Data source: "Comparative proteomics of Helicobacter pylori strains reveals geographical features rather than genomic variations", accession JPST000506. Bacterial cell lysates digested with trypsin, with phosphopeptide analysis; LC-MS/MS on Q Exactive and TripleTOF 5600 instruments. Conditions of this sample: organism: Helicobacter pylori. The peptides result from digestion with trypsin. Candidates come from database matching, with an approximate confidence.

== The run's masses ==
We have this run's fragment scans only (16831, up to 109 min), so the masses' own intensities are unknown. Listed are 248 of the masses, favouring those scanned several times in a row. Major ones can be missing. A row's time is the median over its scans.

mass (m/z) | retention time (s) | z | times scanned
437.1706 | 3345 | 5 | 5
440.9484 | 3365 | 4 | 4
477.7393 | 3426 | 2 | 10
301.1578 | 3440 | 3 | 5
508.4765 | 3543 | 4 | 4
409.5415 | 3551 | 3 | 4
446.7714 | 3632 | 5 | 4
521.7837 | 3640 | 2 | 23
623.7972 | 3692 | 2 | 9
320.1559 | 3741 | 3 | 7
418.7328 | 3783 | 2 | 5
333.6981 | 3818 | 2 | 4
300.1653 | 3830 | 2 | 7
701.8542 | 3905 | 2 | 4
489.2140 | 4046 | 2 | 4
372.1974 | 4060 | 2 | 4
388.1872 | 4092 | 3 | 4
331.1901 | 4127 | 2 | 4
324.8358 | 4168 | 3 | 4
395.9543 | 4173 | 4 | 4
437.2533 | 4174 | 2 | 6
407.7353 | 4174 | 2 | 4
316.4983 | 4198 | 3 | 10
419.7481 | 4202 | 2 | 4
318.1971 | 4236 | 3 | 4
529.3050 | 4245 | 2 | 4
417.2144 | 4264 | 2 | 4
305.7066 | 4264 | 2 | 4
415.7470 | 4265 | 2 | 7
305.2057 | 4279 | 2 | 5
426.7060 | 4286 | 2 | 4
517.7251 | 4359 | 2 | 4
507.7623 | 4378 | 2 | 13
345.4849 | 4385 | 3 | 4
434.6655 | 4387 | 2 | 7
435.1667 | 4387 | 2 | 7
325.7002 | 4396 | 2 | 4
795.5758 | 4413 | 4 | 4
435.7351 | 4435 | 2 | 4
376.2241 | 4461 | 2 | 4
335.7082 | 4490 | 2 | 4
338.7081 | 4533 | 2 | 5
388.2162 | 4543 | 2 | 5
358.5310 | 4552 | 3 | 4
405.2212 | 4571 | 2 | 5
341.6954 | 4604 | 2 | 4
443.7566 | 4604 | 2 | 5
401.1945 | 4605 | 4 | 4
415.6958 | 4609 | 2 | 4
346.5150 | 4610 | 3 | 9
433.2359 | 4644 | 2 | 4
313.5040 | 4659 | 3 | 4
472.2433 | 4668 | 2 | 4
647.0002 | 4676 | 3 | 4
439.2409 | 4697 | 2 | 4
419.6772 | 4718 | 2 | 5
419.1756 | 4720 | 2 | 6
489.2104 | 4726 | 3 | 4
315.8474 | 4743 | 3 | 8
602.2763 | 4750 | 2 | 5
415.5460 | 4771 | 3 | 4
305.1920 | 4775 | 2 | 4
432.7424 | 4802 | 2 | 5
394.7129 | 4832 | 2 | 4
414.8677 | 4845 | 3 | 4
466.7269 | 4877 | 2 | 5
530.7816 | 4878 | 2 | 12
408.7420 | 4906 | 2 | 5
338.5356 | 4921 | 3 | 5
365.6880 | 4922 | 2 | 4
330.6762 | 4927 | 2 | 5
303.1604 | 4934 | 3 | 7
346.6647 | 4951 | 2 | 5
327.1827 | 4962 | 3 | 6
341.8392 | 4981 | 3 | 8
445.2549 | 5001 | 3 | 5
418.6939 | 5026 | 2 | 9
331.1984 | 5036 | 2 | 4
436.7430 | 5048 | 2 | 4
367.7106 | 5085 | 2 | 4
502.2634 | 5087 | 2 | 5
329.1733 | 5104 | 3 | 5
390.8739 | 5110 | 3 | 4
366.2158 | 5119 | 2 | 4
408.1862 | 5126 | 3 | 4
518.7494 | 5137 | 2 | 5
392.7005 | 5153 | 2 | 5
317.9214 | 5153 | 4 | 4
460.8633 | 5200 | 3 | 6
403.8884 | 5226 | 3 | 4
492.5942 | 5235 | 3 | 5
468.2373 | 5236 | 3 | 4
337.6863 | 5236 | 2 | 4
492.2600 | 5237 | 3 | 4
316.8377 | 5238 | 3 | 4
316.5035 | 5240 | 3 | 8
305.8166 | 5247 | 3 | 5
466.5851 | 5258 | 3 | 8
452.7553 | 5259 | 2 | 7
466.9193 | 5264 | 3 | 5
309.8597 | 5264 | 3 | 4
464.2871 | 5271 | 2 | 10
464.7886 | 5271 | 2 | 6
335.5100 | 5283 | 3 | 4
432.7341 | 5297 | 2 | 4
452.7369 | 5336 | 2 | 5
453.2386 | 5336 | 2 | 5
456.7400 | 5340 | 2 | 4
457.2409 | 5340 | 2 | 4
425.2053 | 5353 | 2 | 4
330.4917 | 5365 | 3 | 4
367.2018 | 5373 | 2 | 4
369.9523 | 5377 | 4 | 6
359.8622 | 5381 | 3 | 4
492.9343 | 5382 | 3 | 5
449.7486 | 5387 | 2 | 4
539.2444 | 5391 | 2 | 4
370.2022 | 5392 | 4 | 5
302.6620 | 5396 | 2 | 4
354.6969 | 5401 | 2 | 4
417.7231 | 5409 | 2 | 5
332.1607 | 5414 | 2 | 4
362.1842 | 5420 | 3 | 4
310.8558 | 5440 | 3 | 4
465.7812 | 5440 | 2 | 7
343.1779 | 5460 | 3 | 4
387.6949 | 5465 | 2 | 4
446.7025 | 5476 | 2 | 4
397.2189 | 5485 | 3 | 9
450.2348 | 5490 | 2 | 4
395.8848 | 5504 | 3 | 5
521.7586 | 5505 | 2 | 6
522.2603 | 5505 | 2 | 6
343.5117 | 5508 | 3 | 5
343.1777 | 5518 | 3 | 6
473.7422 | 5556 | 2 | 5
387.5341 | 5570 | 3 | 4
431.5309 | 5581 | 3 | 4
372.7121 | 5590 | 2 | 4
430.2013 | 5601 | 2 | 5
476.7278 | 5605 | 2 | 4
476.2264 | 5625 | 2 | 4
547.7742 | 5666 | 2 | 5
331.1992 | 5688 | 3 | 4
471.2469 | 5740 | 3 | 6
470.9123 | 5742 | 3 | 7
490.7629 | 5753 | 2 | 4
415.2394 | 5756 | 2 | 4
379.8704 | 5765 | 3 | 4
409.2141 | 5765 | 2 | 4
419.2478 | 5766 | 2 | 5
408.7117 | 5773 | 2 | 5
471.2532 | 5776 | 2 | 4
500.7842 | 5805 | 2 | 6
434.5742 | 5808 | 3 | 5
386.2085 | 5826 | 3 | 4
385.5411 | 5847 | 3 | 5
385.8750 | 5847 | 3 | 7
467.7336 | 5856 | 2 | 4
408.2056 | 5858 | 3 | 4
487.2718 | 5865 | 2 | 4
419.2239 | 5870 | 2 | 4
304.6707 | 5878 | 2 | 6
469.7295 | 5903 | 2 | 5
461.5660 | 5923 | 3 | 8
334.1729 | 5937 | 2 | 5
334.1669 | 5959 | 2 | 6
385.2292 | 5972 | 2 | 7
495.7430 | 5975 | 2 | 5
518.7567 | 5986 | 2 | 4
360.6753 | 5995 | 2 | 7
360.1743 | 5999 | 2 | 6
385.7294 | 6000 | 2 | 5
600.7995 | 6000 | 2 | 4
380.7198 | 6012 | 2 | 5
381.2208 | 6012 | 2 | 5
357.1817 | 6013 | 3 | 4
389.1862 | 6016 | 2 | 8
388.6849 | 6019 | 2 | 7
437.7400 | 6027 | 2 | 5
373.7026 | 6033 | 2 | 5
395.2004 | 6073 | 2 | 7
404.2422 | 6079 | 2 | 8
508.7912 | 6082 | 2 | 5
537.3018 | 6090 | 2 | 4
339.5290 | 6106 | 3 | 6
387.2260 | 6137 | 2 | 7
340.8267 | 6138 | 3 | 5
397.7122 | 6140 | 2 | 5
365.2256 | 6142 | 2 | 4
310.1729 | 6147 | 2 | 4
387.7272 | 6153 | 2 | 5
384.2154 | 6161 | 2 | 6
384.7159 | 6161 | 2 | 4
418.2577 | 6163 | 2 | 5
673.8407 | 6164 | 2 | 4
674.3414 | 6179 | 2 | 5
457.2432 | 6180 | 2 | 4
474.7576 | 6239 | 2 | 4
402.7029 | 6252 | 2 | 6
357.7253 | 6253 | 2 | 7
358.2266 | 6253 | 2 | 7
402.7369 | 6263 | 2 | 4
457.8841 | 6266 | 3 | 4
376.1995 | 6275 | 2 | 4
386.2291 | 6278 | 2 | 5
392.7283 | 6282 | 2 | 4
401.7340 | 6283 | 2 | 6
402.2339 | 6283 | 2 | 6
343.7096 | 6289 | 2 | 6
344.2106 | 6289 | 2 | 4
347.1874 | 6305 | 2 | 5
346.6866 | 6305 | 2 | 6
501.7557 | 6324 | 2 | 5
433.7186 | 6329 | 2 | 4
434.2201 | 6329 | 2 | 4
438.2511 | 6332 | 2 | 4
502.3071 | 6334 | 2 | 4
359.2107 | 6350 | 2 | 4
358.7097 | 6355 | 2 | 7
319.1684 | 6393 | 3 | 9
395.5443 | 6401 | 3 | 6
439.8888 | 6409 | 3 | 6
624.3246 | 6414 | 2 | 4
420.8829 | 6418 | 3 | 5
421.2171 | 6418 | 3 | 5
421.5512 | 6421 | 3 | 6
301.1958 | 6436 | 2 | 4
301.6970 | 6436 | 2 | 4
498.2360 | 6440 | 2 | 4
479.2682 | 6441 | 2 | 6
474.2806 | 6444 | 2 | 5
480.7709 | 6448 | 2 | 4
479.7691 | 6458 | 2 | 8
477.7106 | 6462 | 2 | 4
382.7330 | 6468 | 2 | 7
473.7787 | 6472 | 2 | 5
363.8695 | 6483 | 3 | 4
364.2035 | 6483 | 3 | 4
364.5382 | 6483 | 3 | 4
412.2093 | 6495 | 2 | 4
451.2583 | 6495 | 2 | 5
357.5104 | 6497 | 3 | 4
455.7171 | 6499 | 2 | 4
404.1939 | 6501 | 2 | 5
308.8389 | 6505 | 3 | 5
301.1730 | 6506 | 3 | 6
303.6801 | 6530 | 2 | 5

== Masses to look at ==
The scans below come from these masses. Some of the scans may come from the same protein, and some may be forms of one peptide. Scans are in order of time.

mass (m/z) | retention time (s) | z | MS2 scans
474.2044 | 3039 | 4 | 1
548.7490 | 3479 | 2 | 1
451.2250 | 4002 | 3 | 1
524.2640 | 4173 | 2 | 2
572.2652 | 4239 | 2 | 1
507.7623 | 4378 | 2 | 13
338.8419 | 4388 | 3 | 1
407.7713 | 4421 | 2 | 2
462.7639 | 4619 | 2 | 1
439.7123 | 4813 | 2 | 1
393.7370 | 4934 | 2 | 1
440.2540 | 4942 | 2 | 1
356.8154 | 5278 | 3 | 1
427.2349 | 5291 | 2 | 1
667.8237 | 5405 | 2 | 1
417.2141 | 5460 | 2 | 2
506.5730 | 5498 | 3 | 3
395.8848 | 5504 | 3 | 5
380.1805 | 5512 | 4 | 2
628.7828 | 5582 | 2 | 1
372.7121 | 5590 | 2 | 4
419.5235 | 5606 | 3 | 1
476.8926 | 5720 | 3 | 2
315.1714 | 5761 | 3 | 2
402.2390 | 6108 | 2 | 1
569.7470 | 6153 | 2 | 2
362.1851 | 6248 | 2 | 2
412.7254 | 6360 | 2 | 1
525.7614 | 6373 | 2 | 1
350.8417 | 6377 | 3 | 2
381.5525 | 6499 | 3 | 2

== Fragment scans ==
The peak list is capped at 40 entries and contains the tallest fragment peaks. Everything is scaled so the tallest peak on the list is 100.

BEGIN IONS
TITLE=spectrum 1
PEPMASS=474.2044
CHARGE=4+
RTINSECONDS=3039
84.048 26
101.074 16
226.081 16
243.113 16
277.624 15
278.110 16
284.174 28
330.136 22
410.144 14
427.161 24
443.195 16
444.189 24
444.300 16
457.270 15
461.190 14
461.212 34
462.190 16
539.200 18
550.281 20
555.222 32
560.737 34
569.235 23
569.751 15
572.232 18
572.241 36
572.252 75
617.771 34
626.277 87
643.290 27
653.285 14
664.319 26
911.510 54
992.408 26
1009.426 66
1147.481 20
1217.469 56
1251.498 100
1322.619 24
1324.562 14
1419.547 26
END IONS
Peptide: NSQNQANQC(cam)NANHEHK (prob. 99%)
Source protein: Uncharacterized protein (HG562_07995, A0A083YES3)
Labelled peaks:
284.17 → y_2
330.14 → b_3
427.16 → b_4-NH3
444.19 → b_4
550.28 → y_4
555.22 → b_5-NH3
560.74 → y_9-NH3 2+
569.24 → y_9 2+
572.24 → b_5
626.28 → y_10 2+
643.29 → b_6
653.29 → y_11-NH3 2+
664.32 → y_5
992.41 → y_8-NH3
1009.43 → y_8

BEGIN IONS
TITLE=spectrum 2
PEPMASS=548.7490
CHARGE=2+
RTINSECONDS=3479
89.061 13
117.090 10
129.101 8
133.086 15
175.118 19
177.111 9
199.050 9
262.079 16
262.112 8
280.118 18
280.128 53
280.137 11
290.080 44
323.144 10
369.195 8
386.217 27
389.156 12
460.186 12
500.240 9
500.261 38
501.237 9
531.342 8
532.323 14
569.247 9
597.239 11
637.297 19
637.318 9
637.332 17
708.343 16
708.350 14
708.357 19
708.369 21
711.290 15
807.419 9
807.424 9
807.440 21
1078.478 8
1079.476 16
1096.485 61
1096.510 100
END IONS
Peptide: C(cam)EVAHNPNR (prob. 99%)
Source protein: Peptidyl-prolyl cis-trans isomerase (F7218_03255, A0A221J901)
Labelled peaks:
175.12 → y_1
290.08 → b_2
323.14 → internal AHN
369.20 → y_3-NH3
386.22 → y_3
389.16 → b_3
460.19 → b_4
500.26 → y_4
569.25 → a_5
597.24 → b_5
637.32 → y_5
708.35 → y_6
711.29 → b_6
807.42 → y_7

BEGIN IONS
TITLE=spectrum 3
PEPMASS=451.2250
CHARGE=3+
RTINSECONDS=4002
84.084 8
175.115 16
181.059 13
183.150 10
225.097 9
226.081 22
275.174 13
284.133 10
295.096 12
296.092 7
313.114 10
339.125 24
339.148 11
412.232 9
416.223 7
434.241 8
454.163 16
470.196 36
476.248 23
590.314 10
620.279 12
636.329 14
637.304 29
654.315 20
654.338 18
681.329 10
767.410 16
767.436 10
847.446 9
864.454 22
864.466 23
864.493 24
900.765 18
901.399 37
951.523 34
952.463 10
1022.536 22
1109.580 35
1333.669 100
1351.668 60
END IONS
Peptide: QNSASPIQNHQK (prob. 99%)
Source protein: SH3b domain-containing protein (DD751_06340, A0A496H3D5)
Labelled peaks:
225.10 → b_2-H2O
226.08 → b_2-NH3
275.17 → y_2
313.11 → b_3-NH3
412.23 → y_3
470.20 → b_5-H2O
476.25 → y_8 2+
637.30 → y_5-NH3
654.34 → y_5
681.33 → b_7-NH3
767.41 → y_6
847.45 → y_7-NH3
864.47 → y_7
1022.54 → y_9
1109.58 → y_10
1351.67 → precursor

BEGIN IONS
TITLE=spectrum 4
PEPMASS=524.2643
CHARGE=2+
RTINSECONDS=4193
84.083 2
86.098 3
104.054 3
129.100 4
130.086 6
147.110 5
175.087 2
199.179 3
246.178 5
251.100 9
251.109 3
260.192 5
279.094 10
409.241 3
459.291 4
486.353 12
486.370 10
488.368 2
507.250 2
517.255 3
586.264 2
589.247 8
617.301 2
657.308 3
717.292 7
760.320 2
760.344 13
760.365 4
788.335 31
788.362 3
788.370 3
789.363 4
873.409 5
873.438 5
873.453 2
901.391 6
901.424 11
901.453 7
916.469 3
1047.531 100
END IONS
Peptide: MADRDQAIK (prob. 99%)
Source protein: L-glutamate gamma-semialdehyde dehydrogenase (F7218_02085, A0A7K1NZN3)
Labelled peaks:
86.10 → immonium L/I
104.05 → immonium M
130.09 → y_1-NH3
147.11 → y_1
175.09 → a_2
260.19 → y_2
459.29 → y_4
589.25 → b_5
717.29 → b_6
788.34 → b_7
901.42 → b_8
916.47 → y_8

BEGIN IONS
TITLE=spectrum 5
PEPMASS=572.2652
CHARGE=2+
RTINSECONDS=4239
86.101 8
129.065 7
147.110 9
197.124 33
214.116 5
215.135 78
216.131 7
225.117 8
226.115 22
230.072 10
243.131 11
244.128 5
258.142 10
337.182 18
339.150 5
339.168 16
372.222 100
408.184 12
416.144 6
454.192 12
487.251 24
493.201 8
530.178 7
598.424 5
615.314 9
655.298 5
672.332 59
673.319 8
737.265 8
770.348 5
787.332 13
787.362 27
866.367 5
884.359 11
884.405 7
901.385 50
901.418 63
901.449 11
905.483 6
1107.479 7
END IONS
Peptide: EINDGQDPQK (prob. 99%)
Source protein: Sodium:calcium antiporter (AM496_07515, A0ABD4B3S0)
Labelled peaks:
147.11 → y_1
215.14 → a_2
243.13 → b_2
258.14 → y_2-NH3
339.17 → b_3-H2O
372.22 → y_3
454.19 → b_4-H2O
487.25 → y_4
615.31 → y_5
655.30 → y_6-NH3
672.33 → y_6
787.36 → y_7
884.36 → y_8-NH3
901.39 → y_8

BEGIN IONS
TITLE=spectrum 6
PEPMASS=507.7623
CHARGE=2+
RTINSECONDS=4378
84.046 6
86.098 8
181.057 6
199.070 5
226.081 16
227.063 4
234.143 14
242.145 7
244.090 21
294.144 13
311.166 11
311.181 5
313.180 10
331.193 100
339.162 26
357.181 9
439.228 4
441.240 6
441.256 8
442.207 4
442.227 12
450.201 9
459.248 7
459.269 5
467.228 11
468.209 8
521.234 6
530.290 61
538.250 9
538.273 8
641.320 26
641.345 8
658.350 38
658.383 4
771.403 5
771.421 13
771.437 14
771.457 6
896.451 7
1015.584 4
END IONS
Peptide: ENLQAQPSK (prob. 99%)
Source protein: Single-stranded DNA-binding protein (ssb, O25841)
Labelled peaks:
86.10 → immonium L/I
226.08 → b_2-H2O
227.06 → b_2-NH3
234.14 → y_2
244.09 → b_2
313.18 → y_3-H2O
331.19 → y_3
339.16 → b_3-H2O
357.18 → b_3
441.24 → y_4-H2O
442.23 → y_4-NH3
459.25 → y_4
467.23 → b_4-H2O
468.21 → b_4-NH3
530.29 → y_5
538.25 → b_5-H2O
641.32 → y_6-NH3
658.35 → y_6
771.44 → y_7

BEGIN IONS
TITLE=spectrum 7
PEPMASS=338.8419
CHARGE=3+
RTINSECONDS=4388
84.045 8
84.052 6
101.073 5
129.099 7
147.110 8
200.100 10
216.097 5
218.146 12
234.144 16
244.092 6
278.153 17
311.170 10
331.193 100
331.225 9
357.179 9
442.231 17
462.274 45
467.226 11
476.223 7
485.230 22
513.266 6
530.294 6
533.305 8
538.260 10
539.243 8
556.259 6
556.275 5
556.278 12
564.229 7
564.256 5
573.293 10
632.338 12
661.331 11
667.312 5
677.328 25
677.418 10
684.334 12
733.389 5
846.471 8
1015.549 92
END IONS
Same neutral mass as scan 6, at another charge and at about the same time. Recurring here: scan 6's b_2, b_3, y_2, y_3 and y_5.
Peptide: ENLQAQPSK (prob. 99%)
Source protein: Single-stranded DNA-binding protein (ssb, O25841)
Labelled peaks:
84.05 → immonium E-H2O
216.10 → a_2
234.14 → y_2
244.09 → b_2
331.19 → y_3
357.18 → b_3
442.23 → y_4-NH3
467.23 → b_4-H2O
485.23 → b_4
513.27 → y_5-NH3
530.29 → y_5
538.26 → b_5-H2O
539.24 → b_5-NH3
556.28 → b_5
667.31 → b_6-NH3
684.33 → b_6

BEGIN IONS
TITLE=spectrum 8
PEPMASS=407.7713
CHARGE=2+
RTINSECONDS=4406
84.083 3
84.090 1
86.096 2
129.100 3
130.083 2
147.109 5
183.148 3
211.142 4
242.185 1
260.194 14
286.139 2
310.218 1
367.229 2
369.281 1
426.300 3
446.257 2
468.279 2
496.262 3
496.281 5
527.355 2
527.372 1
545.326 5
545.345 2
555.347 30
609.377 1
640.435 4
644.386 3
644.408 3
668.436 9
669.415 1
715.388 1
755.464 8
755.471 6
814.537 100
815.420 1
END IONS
Peptide: no peptide assigned

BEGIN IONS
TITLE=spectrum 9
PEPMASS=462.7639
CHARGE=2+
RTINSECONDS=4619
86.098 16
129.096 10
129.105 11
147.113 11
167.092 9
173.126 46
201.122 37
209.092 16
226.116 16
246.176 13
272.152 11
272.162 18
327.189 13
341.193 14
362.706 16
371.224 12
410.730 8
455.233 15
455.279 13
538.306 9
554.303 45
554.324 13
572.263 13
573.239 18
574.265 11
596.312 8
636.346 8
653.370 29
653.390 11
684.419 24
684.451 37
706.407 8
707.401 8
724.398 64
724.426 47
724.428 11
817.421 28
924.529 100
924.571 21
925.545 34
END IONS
Peptide: SLAVVNH(cam)K (prob. 90%)
Source protein: Fumarate hydratase class II (fumC, O25883)
Labelled peaks:
86.10 → immonium L/I
147.11 → y_1
173.13 → a_2
201.12 → b_2
272.16 → b_3
327.19 → y_5 2+
341.19 → y_2
362.71 → y_6 2+
371.22 → b_4
410.73 → y_7-NH3 2+
455.23 → y_3
554.30 → y_4
636.35 → y_5-NH3
653.37 → y_5
724.40 → y_6

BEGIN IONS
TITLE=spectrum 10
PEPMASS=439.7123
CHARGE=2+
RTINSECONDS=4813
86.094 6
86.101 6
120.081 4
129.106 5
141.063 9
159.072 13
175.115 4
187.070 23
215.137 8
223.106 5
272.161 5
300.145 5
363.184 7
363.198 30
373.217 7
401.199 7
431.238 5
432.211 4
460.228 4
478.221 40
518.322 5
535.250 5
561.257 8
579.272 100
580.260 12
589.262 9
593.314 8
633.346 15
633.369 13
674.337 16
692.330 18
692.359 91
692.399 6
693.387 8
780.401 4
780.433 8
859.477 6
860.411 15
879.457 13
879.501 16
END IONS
Peptide: GELTDTSR (prob. 40%); GEITDTSR (prob. 40%); none of these (prob. 20%)
Mass alone cannot separate the I and L versions.
Source protein: site-specific DNA-methyltransferase (adenine-specific) (EC518_04655, A0A438XPA3), if the peptide is right
Labelled peaks, taking the likeliest candidate:
86.09 → immonium L/I
175.12 → y_1
187.07 → b_2
215.14 → internal LT
272.16 → a_3
363.20 → y_3
401.20 → b_4
478.22 → y_4
561.26 → y_5-H2O
579.27 → y_5
674.34 → y_6-H2O
692.36 → y_6

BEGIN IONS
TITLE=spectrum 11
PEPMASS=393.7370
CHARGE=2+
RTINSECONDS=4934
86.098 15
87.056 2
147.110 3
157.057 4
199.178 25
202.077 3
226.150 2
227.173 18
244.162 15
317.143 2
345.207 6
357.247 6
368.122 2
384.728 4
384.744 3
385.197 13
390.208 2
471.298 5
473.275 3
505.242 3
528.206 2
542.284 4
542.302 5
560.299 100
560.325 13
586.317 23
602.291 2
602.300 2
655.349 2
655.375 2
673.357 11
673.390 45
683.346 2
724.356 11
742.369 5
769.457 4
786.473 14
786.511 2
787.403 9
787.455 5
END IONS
Peptide: ILSQTPK (prob. 99%)
Source protein: Exonuclease (BB432_02385, A0AAX0RIQ8)
Labelled peaks:
86.10 → immonium L/I
147.11 → y_1
199.18 → a_2
226.15 → y_2-H2O
227.17 → b_2
244.16 → y_2
317.14 → internal SQT
345.21 → y_3
384.73 → precursor-H2O 2+
473.28 → y_4
542.30 → y_5-H2O
560.30 → y_5
655.38 → y_6-H2O
673.39 → y_6

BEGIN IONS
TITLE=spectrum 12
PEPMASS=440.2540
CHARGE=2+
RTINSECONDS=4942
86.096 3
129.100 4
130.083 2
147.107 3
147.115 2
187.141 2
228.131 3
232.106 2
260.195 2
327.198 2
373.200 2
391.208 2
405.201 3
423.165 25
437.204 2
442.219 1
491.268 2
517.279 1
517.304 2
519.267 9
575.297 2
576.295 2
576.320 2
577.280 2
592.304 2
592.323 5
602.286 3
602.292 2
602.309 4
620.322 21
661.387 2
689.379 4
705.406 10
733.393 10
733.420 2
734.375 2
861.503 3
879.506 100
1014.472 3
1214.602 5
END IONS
Peptide: RFSQTIK (prob. 60%); none of these (prob. 40%)
Source protein: Bifunctional enzyme IspD/IspF (ispDF, O25664), if the peptide is right
Labelled peaks:
86.10 → immonium L/I
147.12 → y_1
260.20 → y_2
373.20 → b_3-H2O
391.21 → b_3
519.27 → b_4
592.32 → a_5
602.31 → b_5-H2O
620.32 → b_5
705.41 → y_6-H2O
733.39 → b_6
879.51 → precursor

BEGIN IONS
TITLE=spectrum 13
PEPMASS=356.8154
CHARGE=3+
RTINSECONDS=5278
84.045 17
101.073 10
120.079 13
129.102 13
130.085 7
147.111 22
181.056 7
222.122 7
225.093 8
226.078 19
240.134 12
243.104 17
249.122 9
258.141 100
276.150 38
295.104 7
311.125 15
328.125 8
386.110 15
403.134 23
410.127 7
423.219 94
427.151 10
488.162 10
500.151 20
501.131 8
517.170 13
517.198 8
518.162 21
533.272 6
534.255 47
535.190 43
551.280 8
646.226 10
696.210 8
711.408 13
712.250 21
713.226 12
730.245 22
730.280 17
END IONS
Peptide: QNC(cam)DQFEK (prob. 99%)
Source protein: Albumin (ALB, P02769, Bos taurus), a common contaminant
Labelled peaks:
84.05 → immonium E-H2O
120.08 → immonium F
129.10 → y_1-H2O
130.09 → y_1-NH3
147.11 → y_1
225.09 → b_2-H2O
226.08 → b_2-NH3
243.10 → b_2
258.14 → y_2-H2O
276.15 → y_2
386.11 → b_3-NH3
403.13 → b_3
423.22 → y_3
500.15 → b_4-H2O
501.13 → b_4-NH3
518.16 → b_4
533.27 → y_4-H2O
534.26 → y_4-NH3
551.28 → y_4
646.23 → b_5

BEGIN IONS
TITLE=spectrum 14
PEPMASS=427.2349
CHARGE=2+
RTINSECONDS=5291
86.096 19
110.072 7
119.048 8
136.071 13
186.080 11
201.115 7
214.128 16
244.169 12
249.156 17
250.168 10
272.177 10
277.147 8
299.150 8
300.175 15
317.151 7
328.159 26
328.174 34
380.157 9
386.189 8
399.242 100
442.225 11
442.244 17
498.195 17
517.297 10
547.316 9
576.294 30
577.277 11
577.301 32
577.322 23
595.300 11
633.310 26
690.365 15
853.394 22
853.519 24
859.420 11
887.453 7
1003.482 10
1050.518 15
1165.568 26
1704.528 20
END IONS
Peptide: unknown

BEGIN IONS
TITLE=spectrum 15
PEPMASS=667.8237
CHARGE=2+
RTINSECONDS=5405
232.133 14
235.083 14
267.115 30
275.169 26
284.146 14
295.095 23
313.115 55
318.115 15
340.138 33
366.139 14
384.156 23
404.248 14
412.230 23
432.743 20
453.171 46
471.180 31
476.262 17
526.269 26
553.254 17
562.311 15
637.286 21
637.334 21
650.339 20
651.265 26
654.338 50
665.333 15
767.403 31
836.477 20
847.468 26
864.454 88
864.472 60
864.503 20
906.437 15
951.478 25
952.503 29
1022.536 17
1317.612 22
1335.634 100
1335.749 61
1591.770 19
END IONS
Against scan 3, the neutral mass is about 17.02 Da lighter. Recurring here: scan 3's y_2, y_3, y_5, y_6, y_7 and y_9.
Peptide: (pyro)-QNSASPIQNHQK (prob. 99%)
Source protein: SH3b domain-containing protein (DD751_06340, A0A496H3D5)
Labelled peaks:
275.17 → y_2
313.12 → b_3
366.14 → b_4-H2O
384.16 → b_4
412.23 → y_3
432.74 → y_7 2+
453.17 → b_5-H2O
471.18 → b_5
476.26 → y_8 2+
526.27 → y_4
654.34 → y_5
767.40 → y_6
864.47 → y_7
1022.54 → y_9

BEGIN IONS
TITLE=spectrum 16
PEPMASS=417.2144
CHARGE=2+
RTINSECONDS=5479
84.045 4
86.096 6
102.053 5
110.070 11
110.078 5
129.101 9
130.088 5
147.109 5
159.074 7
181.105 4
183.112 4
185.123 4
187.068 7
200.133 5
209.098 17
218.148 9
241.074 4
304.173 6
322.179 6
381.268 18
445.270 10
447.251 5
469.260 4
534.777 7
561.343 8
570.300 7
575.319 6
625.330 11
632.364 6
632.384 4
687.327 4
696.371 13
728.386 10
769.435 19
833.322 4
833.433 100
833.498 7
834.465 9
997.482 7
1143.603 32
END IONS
Peptide: HAIFM(ox)AK (prob. 90%)
Source protein: a variant or close relative of L-glutamate gamma-semialdehyde dehydrogenase (F7218_02085, A0A7K1NZN3)
Labelled peaks:
86.10 → immonium L/I
110.07 → immonium H
129.10 → y_1-H2O
130.09 → y_1-NH3
181.11 → a_2
209.10 → b_2
218.15 → y_2
304.17 → b_3-H2O
469.26 → b_4
625.33 → y_5
687.33 → b_6
696.37 → y_6
833.43 → precursor

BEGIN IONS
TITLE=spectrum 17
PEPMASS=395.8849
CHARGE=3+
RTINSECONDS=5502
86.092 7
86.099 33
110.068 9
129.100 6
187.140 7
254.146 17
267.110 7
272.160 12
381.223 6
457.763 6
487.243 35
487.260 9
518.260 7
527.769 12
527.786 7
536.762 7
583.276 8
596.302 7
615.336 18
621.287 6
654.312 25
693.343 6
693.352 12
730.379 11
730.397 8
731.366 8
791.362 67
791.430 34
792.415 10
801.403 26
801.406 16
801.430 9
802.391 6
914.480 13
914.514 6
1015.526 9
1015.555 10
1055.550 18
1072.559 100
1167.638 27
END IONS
Peptide: IGTLADKPNEK (prob. 99%)
Source protein: a variant or close relative of L-glutamate gamma-semialdehyde dehydrogenase (F7218_02085, A0A7K1NZN3)
Labelled peaks:
86.10 → immonium L/I
129.10 → y_1-H2O
254.15 → b_3-H2O
272.16 → b_3
487.24 → y_4
527.79 → y_10-H2O 2+
615.34 → y_5
730.38 → y_6
801.41 → y_7
914.48 → y_8
1015.56 → y_9
1055.55 → y_10-NH3
1072.56 → y_10

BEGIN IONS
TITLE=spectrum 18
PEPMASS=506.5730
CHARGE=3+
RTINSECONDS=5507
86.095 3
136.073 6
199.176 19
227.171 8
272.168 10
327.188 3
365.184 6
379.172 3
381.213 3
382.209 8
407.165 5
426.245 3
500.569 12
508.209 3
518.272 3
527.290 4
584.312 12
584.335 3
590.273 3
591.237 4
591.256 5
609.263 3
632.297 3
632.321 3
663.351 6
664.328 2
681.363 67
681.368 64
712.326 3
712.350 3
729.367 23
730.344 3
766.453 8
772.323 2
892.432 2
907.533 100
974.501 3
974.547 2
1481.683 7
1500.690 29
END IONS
Peptide: QTGHTTYPNHSFK (prob. 90%)
Source protein: a variant or close relative of L-glutamate gamma-semialdehyde dehydrogenase (F7218_02085, A0A7K1NZN3)
Labelled peaks:
136.07 → immonium Y
365.18 → y_6 2+
381.21 → y_3
407.17 → b_4-NH3
500.57 → precursor-H2O 3+
518.27 → y_4
609.26 → b_6-NH3
632.32 → y_5
729.37 → y_6
772.32 → b_7-NH3
892.43 → y_7

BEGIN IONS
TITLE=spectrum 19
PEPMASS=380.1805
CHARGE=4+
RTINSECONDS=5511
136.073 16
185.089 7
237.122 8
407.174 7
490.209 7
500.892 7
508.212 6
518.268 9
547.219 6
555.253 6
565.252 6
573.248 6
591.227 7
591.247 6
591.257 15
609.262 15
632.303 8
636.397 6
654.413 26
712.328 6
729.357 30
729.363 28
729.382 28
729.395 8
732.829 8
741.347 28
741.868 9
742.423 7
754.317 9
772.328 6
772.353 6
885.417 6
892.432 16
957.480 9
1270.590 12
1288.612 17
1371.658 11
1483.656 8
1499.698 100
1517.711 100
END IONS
Same neutral mass as scan 18, at another charge and at about the same time. Recurring here: scan 18's y_4, y_6 and y_7.
Peptide: QTGHTTYPNHSFK (prob. 90%)
Source protein: a variant or close relative of L-glutamate gamma-semialdehyde dehydrogenase (F7218_02085, A0A7K1NZN3)
Labelled peaks:
136.07 → immonium Y
407.17 → b_4-NH3
508.21 → b_5-NH3
518.27 → y_4
609.26 → b_6-NH3
632.30 → y_5
712.33 → y_6-NH3
729.36 → y_6
772.33 → b_7-NH3
892.43 → y_7
1270.59 → y_11-H2O
1288.61 → y_11
1371.66 → y_12-H2O
1517.71 → precursor

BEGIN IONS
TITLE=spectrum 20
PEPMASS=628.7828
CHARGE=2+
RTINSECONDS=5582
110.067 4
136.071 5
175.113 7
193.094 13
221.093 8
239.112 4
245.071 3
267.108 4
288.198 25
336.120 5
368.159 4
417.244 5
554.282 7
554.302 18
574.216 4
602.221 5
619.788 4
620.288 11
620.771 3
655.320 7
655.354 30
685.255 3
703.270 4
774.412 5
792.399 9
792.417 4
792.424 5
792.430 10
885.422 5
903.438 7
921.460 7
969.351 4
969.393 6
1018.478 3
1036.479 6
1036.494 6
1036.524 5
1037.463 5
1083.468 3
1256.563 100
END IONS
Peptide: GYDEHTHELR (prob. 99%)
Source protein: a variant or close relative of L-glutamate gamma-semialdehyde dehydrogenase (F7218_02085, A0A7K1NZN3)
Labelled peaks:
193.09 → a_2
221.09 → b_2
239.11 → internal HT
267.11 → internal EH
288.20 → y_2
336.12 → b_3
368.16 → internal EHT
417.24 → y_3
554.30 → y_4
602.22 → b_5
619.79 → precursor-H2O 2+
655.35 → y_5
685.26 → b_6-H2O
703.27 → b_6
774.41 → y_6-H2O
792.42 → y_6
903.44 → y_7-H2O
921.46 → y_7
969.35 → b_8
1018.48 → y_8-H2O
1036.48 → y_8
1256.56 → precursor

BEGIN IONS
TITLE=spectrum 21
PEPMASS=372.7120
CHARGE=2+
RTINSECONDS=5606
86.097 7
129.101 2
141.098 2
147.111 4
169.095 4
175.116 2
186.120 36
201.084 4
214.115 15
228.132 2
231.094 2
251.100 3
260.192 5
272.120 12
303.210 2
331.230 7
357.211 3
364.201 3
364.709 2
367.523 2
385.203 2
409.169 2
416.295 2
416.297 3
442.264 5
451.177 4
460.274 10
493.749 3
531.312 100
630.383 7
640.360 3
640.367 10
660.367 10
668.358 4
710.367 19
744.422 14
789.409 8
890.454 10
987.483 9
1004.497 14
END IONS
Peptide: NVAEAIK (prob. 99%)
Source protein: F0F1 ATP synthase subunit delta (HG562_05515, A0AAE7P4Z3)
Labelled peaks:
86.10 → immonium L/I
129.10 → y_1-H2O
147.11 → y_1
186.12 → a_2
201.08 → internal AE
214.12 → b_2
260.19 → y_2
272.12 → internal AEA
331.23 → y_3
364.20 → precursor-NH3 2+
385.20 → internal AEAI
442.26 → y_4-H2O
460.27 → y_4
531.31 → y_5
630.38 → y_6
744.42 → precursor

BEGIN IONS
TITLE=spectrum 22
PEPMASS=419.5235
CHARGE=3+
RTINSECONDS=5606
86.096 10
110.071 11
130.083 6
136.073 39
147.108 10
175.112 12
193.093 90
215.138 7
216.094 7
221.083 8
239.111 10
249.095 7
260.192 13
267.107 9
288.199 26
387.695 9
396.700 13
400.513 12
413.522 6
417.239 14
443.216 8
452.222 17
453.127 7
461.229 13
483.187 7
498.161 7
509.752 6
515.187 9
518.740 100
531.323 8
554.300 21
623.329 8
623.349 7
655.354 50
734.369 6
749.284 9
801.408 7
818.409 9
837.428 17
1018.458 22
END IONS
Same neutral mass as scan 20, at another charge and at about the same time. Recurring here: scan 20's y_2, y_3, y_4 and y_5.
Peptide: GYDEHTHELR (prob. 99%)
Source protein: a variant or close relative of L-glutamate gamma-semialdehyde dehydrogenase (F7218_02085, A0A7K1NZN3)
Labelled peaks:
86.10 → immonium L/I
110.07 → immonium H
136.07 → immonium Y
193.09 → a_2
239.11 → internal HT
249.10 → internal EH-H2O
267.11 → internal EH
288.20 → y_2
387.70 → y_6-H2O 2+
396.70 → y_6 2+
400.51 → y_9 3+
413.52 → precursor-H2O 3+
417.24 → y_3
452.22 → y_7-H2O 2+
461.23 → y_7 2+
518.74 → y_8 2+
554.30 → y_4
655.35 → y_5
1018.46 → y_8-H2O

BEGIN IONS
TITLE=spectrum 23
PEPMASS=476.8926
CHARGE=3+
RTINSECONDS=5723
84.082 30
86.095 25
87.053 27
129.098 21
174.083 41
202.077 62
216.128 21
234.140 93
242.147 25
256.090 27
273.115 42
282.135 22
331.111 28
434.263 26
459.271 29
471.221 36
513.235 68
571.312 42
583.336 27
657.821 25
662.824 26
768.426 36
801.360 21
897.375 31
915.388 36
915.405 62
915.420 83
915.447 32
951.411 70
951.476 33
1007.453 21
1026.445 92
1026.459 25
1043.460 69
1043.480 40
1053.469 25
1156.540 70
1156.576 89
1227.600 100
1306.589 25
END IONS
Peptide: NSALQNDDHSISK (prob. 99%)
Source protein: site-specific DNA-methyltransferase (adenine-specific) (EC518_04655, A0A438XPA3)
Labelled peaks:
84.08 → immonium K-NH3
86.10 → immonium L/I
234.14 → y_2
256.09 → b_3-NH3
273.12 → b_3
434.26 → y_4
471.22 → precursor-NH3 3+
513.24 → y_9-H2O 2+
571.31 → y_5
657.82 → y_12 2+
801.36 → y_7
915.42 → y_8
1026.45 → y_9-NH3
1043.48 → y_9
1156.58 → y_10
1227.60 → y_11

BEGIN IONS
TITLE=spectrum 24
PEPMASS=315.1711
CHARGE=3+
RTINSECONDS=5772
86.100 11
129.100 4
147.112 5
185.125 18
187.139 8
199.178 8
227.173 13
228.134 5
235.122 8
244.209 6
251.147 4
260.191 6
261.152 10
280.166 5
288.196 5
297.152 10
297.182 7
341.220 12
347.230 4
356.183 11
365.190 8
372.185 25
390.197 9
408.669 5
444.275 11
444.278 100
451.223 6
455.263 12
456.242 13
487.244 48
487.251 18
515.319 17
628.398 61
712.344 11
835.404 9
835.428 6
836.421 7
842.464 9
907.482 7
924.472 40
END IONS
Peptide: LLNNPENK selected as M+2 (prob. 90%)
Source protein: L-glutamate gamma-semialdehyde dehydrogenase (F7218_02085, A0A7K1NZN3)
Labelled peaks:
147.11 → y_1
199.18 → a_2
227.17 → b_2
235.12 → y_4-H2O 2+
261.15 → y_2
341.22 → b_3
372.19 → y_3-H2O
390.20 → y_3
455.26 → b_4
487.25 → y_4

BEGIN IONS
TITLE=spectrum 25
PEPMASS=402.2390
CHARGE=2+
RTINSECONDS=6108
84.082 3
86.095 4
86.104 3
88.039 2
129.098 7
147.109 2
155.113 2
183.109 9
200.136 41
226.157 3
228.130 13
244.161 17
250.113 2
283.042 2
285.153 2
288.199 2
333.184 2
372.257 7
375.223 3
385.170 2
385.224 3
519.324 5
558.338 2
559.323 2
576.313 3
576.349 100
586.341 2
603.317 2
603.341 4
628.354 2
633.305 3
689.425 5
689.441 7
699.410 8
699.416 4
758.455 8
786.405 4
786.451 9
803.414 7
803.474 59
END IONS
Peptide: NLGFKPK (prob. 99%)
Source protein: Alanine--tRNA ligase (alaS, Q9ZJY5)
Labelled peaks:
86.10 → immonium L/I
147.11 → y_1
200.14 → a_2
228.13 → b_2
244.16 → y_2
285.15 → b_3
372.26 → y_3
519.32 → y_4
559.32 → y_5-NH3
576.35 → y_5
689.44 → y_6
803.47 → precursor

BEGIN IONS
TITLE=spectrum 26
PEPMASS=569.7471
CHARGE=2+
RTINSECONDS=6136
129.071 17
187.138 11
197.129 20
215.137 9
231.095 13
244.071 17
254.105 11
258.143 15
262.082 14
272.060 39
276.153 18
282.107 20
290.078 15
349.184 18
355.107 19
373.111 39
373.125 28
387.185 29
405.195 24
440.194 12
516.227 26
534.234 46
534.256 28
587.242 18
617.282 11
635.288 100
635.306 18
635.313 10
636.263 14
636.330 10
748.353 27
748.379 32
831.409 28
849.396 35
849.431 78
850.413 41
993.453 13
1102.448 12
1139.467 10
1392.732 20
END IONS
Peptide: EC(cam)TLTEEEK (prob. 99%)
Source protein: site-specific DNA-methyltransferase (adenine-specific) (EC518_04655, A0A438XPA3)
Labelled peaks:
197.13 → internal TL-H2O
215.14 → internal TL
231.10 → internal TE
258.14 → y_2-H2O
262.08 → a_2
276.15 → y_2
290.08 → b_2
373.11 → b_3-H2O
387.19 → y_3-H2O
405.20 → y_3
516.23 → y_4-H2O
534.23 → y_4
587.24 → b_5-H2O
617.28 → y_5-H2O
635.29 → y_5
748.38 → y_6
831.41 → y_7-H2O
849.43 → y_7

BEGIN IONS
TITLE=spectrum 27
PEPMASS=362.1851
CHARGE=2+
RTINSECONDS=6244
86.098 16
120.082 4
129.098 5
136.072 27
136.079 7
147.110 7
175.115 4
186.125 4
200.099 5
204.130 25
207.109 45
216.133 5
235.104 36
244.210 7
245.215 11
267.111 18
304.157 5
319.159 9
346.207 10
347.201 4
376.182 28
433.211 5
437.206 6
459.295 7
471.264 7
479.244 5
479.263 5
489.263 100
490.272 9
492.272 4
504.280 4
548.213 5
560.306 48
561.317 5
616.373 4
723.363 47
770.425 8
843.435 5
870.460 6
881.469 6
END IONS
Peptide: YALGDGK (prob. 98%)
Source protein: site-specific DNA-methyltransferase (adenine-specific) (EC518_04655, A0A438XPA3)
Labelled peaks:
86.10 → immonium L/I
136.07 → immonium Y
147.11 → y_1
186.13 → y_2-H2O
204.13 → y_2
207.11 → a_2
235.10 → b_2
319.16 → y_3
376.18 → y_4
471.26 → y_5-H2O
489.26 → y_5
560.31 → y_6
723.36 → precursor

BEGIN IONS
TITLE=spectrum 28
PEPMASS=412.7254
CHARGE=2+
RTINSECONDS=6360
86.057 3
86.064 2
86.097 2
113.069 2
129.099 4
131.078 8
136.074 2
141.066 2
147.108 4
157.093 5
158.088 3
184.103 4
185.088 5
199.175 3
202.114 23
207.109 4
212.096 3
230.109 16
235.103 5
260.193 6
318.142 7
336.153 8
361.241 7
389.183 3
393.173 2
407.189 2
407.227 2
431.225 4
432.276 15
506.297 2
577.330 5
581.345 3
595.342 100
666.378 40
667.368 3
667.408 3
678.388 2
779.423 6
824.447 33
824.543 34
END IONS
Peptide: (cam)-TAYATIK (prob. 75%); none of these (prob. 25%)
Source protein: Peptidyl-prolyl cis-trans isomerase (F7218_03255, A0A221J901), if the peptide is right
Labelled peaks:
86.10 → immonium L/I
131.08 → a_1
136.07 → immonium Y
147.11 → y_1
202.11 → a_2
230.11 → b_2
260.19 → y_2
318.14 → internal YAT-H2O
336.15 → internal YAT
361.24 → y_3
393.17 → b_3
407.19 → internal AYAT
432.28 → y_4
577.33 → y_5-H2O
595.34 → y_5
666.38 → y_6
824.45 → precursor

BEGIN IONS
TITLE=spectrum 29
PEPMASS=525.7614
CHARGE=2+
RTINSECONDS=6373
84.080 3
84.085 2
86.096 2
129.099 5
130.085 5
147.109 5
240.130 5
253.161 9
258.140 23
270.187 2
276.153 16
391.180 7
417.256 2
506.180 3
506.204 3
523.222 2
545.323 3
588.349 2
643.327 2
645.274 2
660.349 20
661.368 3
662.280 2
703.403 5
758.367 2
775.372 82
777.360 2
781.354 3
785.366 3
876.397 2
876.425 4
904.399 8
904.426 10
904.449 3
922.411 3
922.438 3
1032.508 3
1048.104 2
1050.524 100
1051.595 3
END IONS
Peptide: IRFQDDEK (prob. 99%)
Source protein: Signal recognition particle protein (ffh, Q9ZK62)
Labelled peaks:
84.08 → immonium K-NH3
86.10 → immonium L/I
130.09 → y_1-NH3
147.11 → y_1
253.16 → b_2-NH3
258.14 → y_2-H2O
270.19 → b_2
276.15 → y_2
391.18 → y_3
417.26 → b_3
506.20 → y_4
545.32 → b_4
643.33 → b_5-NH3
660.35 → b_5
775.37 → b_6
904.43 → b_7

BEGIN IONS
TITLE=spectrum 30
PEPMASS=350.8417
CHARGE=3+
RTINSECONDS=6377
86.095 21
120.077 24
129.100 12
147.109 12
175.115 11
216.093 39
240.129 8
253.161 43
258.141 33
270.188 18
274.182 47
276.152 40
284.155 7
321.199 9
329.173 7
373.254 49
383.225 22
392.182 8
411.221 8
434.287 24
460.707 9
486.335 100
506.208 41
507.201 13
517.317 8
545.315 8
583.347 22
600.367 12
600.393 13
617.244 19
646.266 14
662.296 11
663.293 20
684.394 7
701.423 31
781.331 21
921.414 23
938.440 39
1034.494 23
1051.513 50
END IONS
The same neutral mass as scan 29, in a different charge state and at about the same time. The peaks in common include that scan's b_2, b_4, y_1, y_2 and y_4.
Peptide: IRFQDDEK (prob. 90%)
Source protein: Signal recognition particle protein (ffh, Q9ZK62)
Labelled peaks:
86.10 → immonium L/I
129.10 → y_1-H2O
147.11 → y_1
253.16 → b_2-NH3
258.14 → y_2-H2O
270.19 → b_2
276.15 → y_2
460.71 → y_7-NH3 2+
506.21 → y_4
517.32 → a_4
545.32 → b_4
617.24 → y_5-NH3
781.33 → y_6

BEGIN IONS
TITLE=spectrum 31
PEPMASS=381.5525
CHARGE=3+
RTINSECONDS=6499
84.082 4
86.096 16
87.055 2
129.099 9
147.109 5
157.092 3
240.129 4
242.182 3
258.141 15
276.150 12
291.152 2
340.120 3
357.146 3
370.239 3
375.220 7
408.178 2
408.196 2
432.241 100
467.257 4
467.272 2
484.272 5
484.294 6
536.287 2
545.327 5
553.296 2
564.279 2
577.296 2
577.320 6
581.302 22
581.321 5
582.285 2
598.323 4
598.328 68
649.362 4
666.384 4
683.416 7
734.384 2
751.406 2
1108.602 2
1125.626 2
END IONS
Peptide: KIGANNIGVEK (prob. 99%)
Source protein: Large ribosomal subunit protein bL19 (rplS, A0A1V3BI43)
Labelled peaks:
86.10 → immonium L/I
87.06 → immonium N
147.11 → y_1
242.18 → b_2
258.14 → y_2-H2O
276.15 → y_2
291.15 → b_6-NH3 2+
357.15 → internal GANN
370.24 → b_4
375.22 → y_3
432.24 → y_4
467.26 → b_5-NH3
484.29 → b_5
545.33 → y_5
581.30 → b_6-NH3
598.33 → b_6
751.41 → b_8-NH3

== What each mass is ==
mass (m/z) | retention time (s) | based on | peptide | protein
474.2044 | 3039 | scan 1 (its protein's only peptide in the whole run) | NSQNQANQC(cam)NANHEHK | Uncharacterized protein (A0A083YES3) (rests on one peptide)
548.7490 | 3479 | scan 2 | C(cam)EVAHNPNR | Peptidyl-prolyl cis-trans isomerase (A0A221J901)
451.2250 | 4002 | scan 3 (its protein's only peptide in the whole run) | QNSASPIQNHQK | SH3b domain-containing protein (A0A496H3D5) (rests on one peptide)
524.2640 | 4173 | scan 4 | MADRDQAIK | L-glutamate gamma-semialdehyde dehydrogenase (A0A7K1NZN3)
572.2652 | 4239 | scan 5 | EINDGQDPQK | Sodium:calcium antiporter (A0ABD4B3S0)
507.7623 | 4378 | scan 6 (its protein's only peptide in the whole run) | ENLQAQPSK | ssb (rests on one peptide)
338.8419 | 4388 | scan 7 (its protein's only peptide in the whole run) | ENLQAQPSK | ssb (rests on one peptide)
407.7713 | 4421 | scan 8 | no label | -
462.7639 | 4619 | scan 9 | SLAVVNH(cam)K | fumC
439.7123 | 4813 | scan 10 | GELTDTSR (only a guess) | site-specific DNA-methyltransferase (adenine-specific) (A0A438XPA3), if the peptide is right
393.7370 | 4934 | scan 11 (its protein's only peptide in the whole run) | ILSQTPK | Exonuclease (A0AAX0RIQ8) (rests on one peptide)
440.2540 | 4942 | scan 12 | RFSQTIK (uncertain) | ispDF, if the peptide is right
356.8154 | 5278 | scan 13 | QNC(cam)DQFEK | ALB of Bos taurus, a contaminant
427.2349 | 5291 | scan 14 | no label | -
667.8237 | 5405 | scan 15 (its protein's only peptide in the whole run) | (pyro)-QNSASPIQNHQK | SH3b domain-containing protein (A0A496H3D5) (rests on one peptide)
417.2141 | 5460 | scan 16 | HAIFM(ox)AK | a variant or close relative of L-glutamate gamma-semialdehyde dehydrogenase (A0A7K1NZN3)
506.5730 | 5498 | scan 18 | QTGHTTYPNHSFK | a variant or close relative of L-glutamate gamma-semialdehyde dehydrogenase (A0A7K1NZN3)
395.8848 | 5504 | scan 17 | IGTLADKPNEK | a variant or close relative of L-glutamate gamma-semialdehyde dehydrogenase (A0A7K1NZN3)
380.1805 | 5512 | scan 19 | QTGHTTYPNHSFK | a variant or close relative of L-glutamate gamma-semialdehyde dehydrogenase (A0A7K1NZN3)
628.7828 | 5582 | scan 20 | GYDEHTHELR | a variant or close relative of L-glutamate gamma-semialdehyde dehydrogenase (A0A7K1NZN3)
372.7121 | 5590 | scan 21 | NVAEAIK | F0F1 ATP synthase subunit delta (A0AAE7P4Z3)
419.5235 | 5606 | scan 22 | GYDEHTHELR | a variant or close relative of L-glutamate gamma-semialdehyde dehydrogenase (A0A7K1NZN3)
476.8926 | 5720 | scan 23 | NSALQNDDHSISK | site-specific DNA-methyltransferase (adenine-specific) (A0A438XPA3)
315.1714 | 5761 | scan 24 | LLNNPENK selected as M+2 | L-glutamate gamma-semialdehyde dehydrogenase (A0A7K1NZN3)
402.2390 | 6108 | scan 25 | NLGFKPK | alaS
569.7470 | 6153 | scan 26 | EC(cam)TLTEEEK | site-specific DNA-methyltransferase (adenine-specific) (A0A438XPA3)
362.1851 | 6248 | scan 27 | YALGDGK | site-specific DNA-methyltransferase (adenine-specific) (A0A438XPA3)
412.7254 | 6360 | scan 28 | (cam)-TAYATIK (uncertain) | Peptidyl-prolyl cis-trans isomerase (A0A221J901), if the peptide is right
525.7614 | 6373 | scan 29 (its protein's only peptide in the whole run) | IRFQDDEK | ffh (rests on one peptide)
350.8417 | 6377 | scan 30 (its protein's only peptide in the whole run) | IRFQDDEK | ffh (rests on one peptide)
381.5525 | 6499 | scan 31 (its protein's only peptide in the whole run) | KIGANNIGVEK | rplS (rests on one peptide)

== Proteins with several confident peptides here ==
- Scans 4, 16, 17, 18, 19, 20, 22 and 24: 6 peptides of L-glutamate gamma-semialdehyde dehydrogenase (F7218_02085, A0A7K1NZN3) or of its close relatives.
- Scans 23, 26 and 27: 3 peptides of site-specific DNA-methyltransferase (adenine-specific) (EC518_04655, A0A438XPA3). These scans cover residues 93-105, 179-187 and 351-357 of its 679 residues. Scan 10 may belong here too.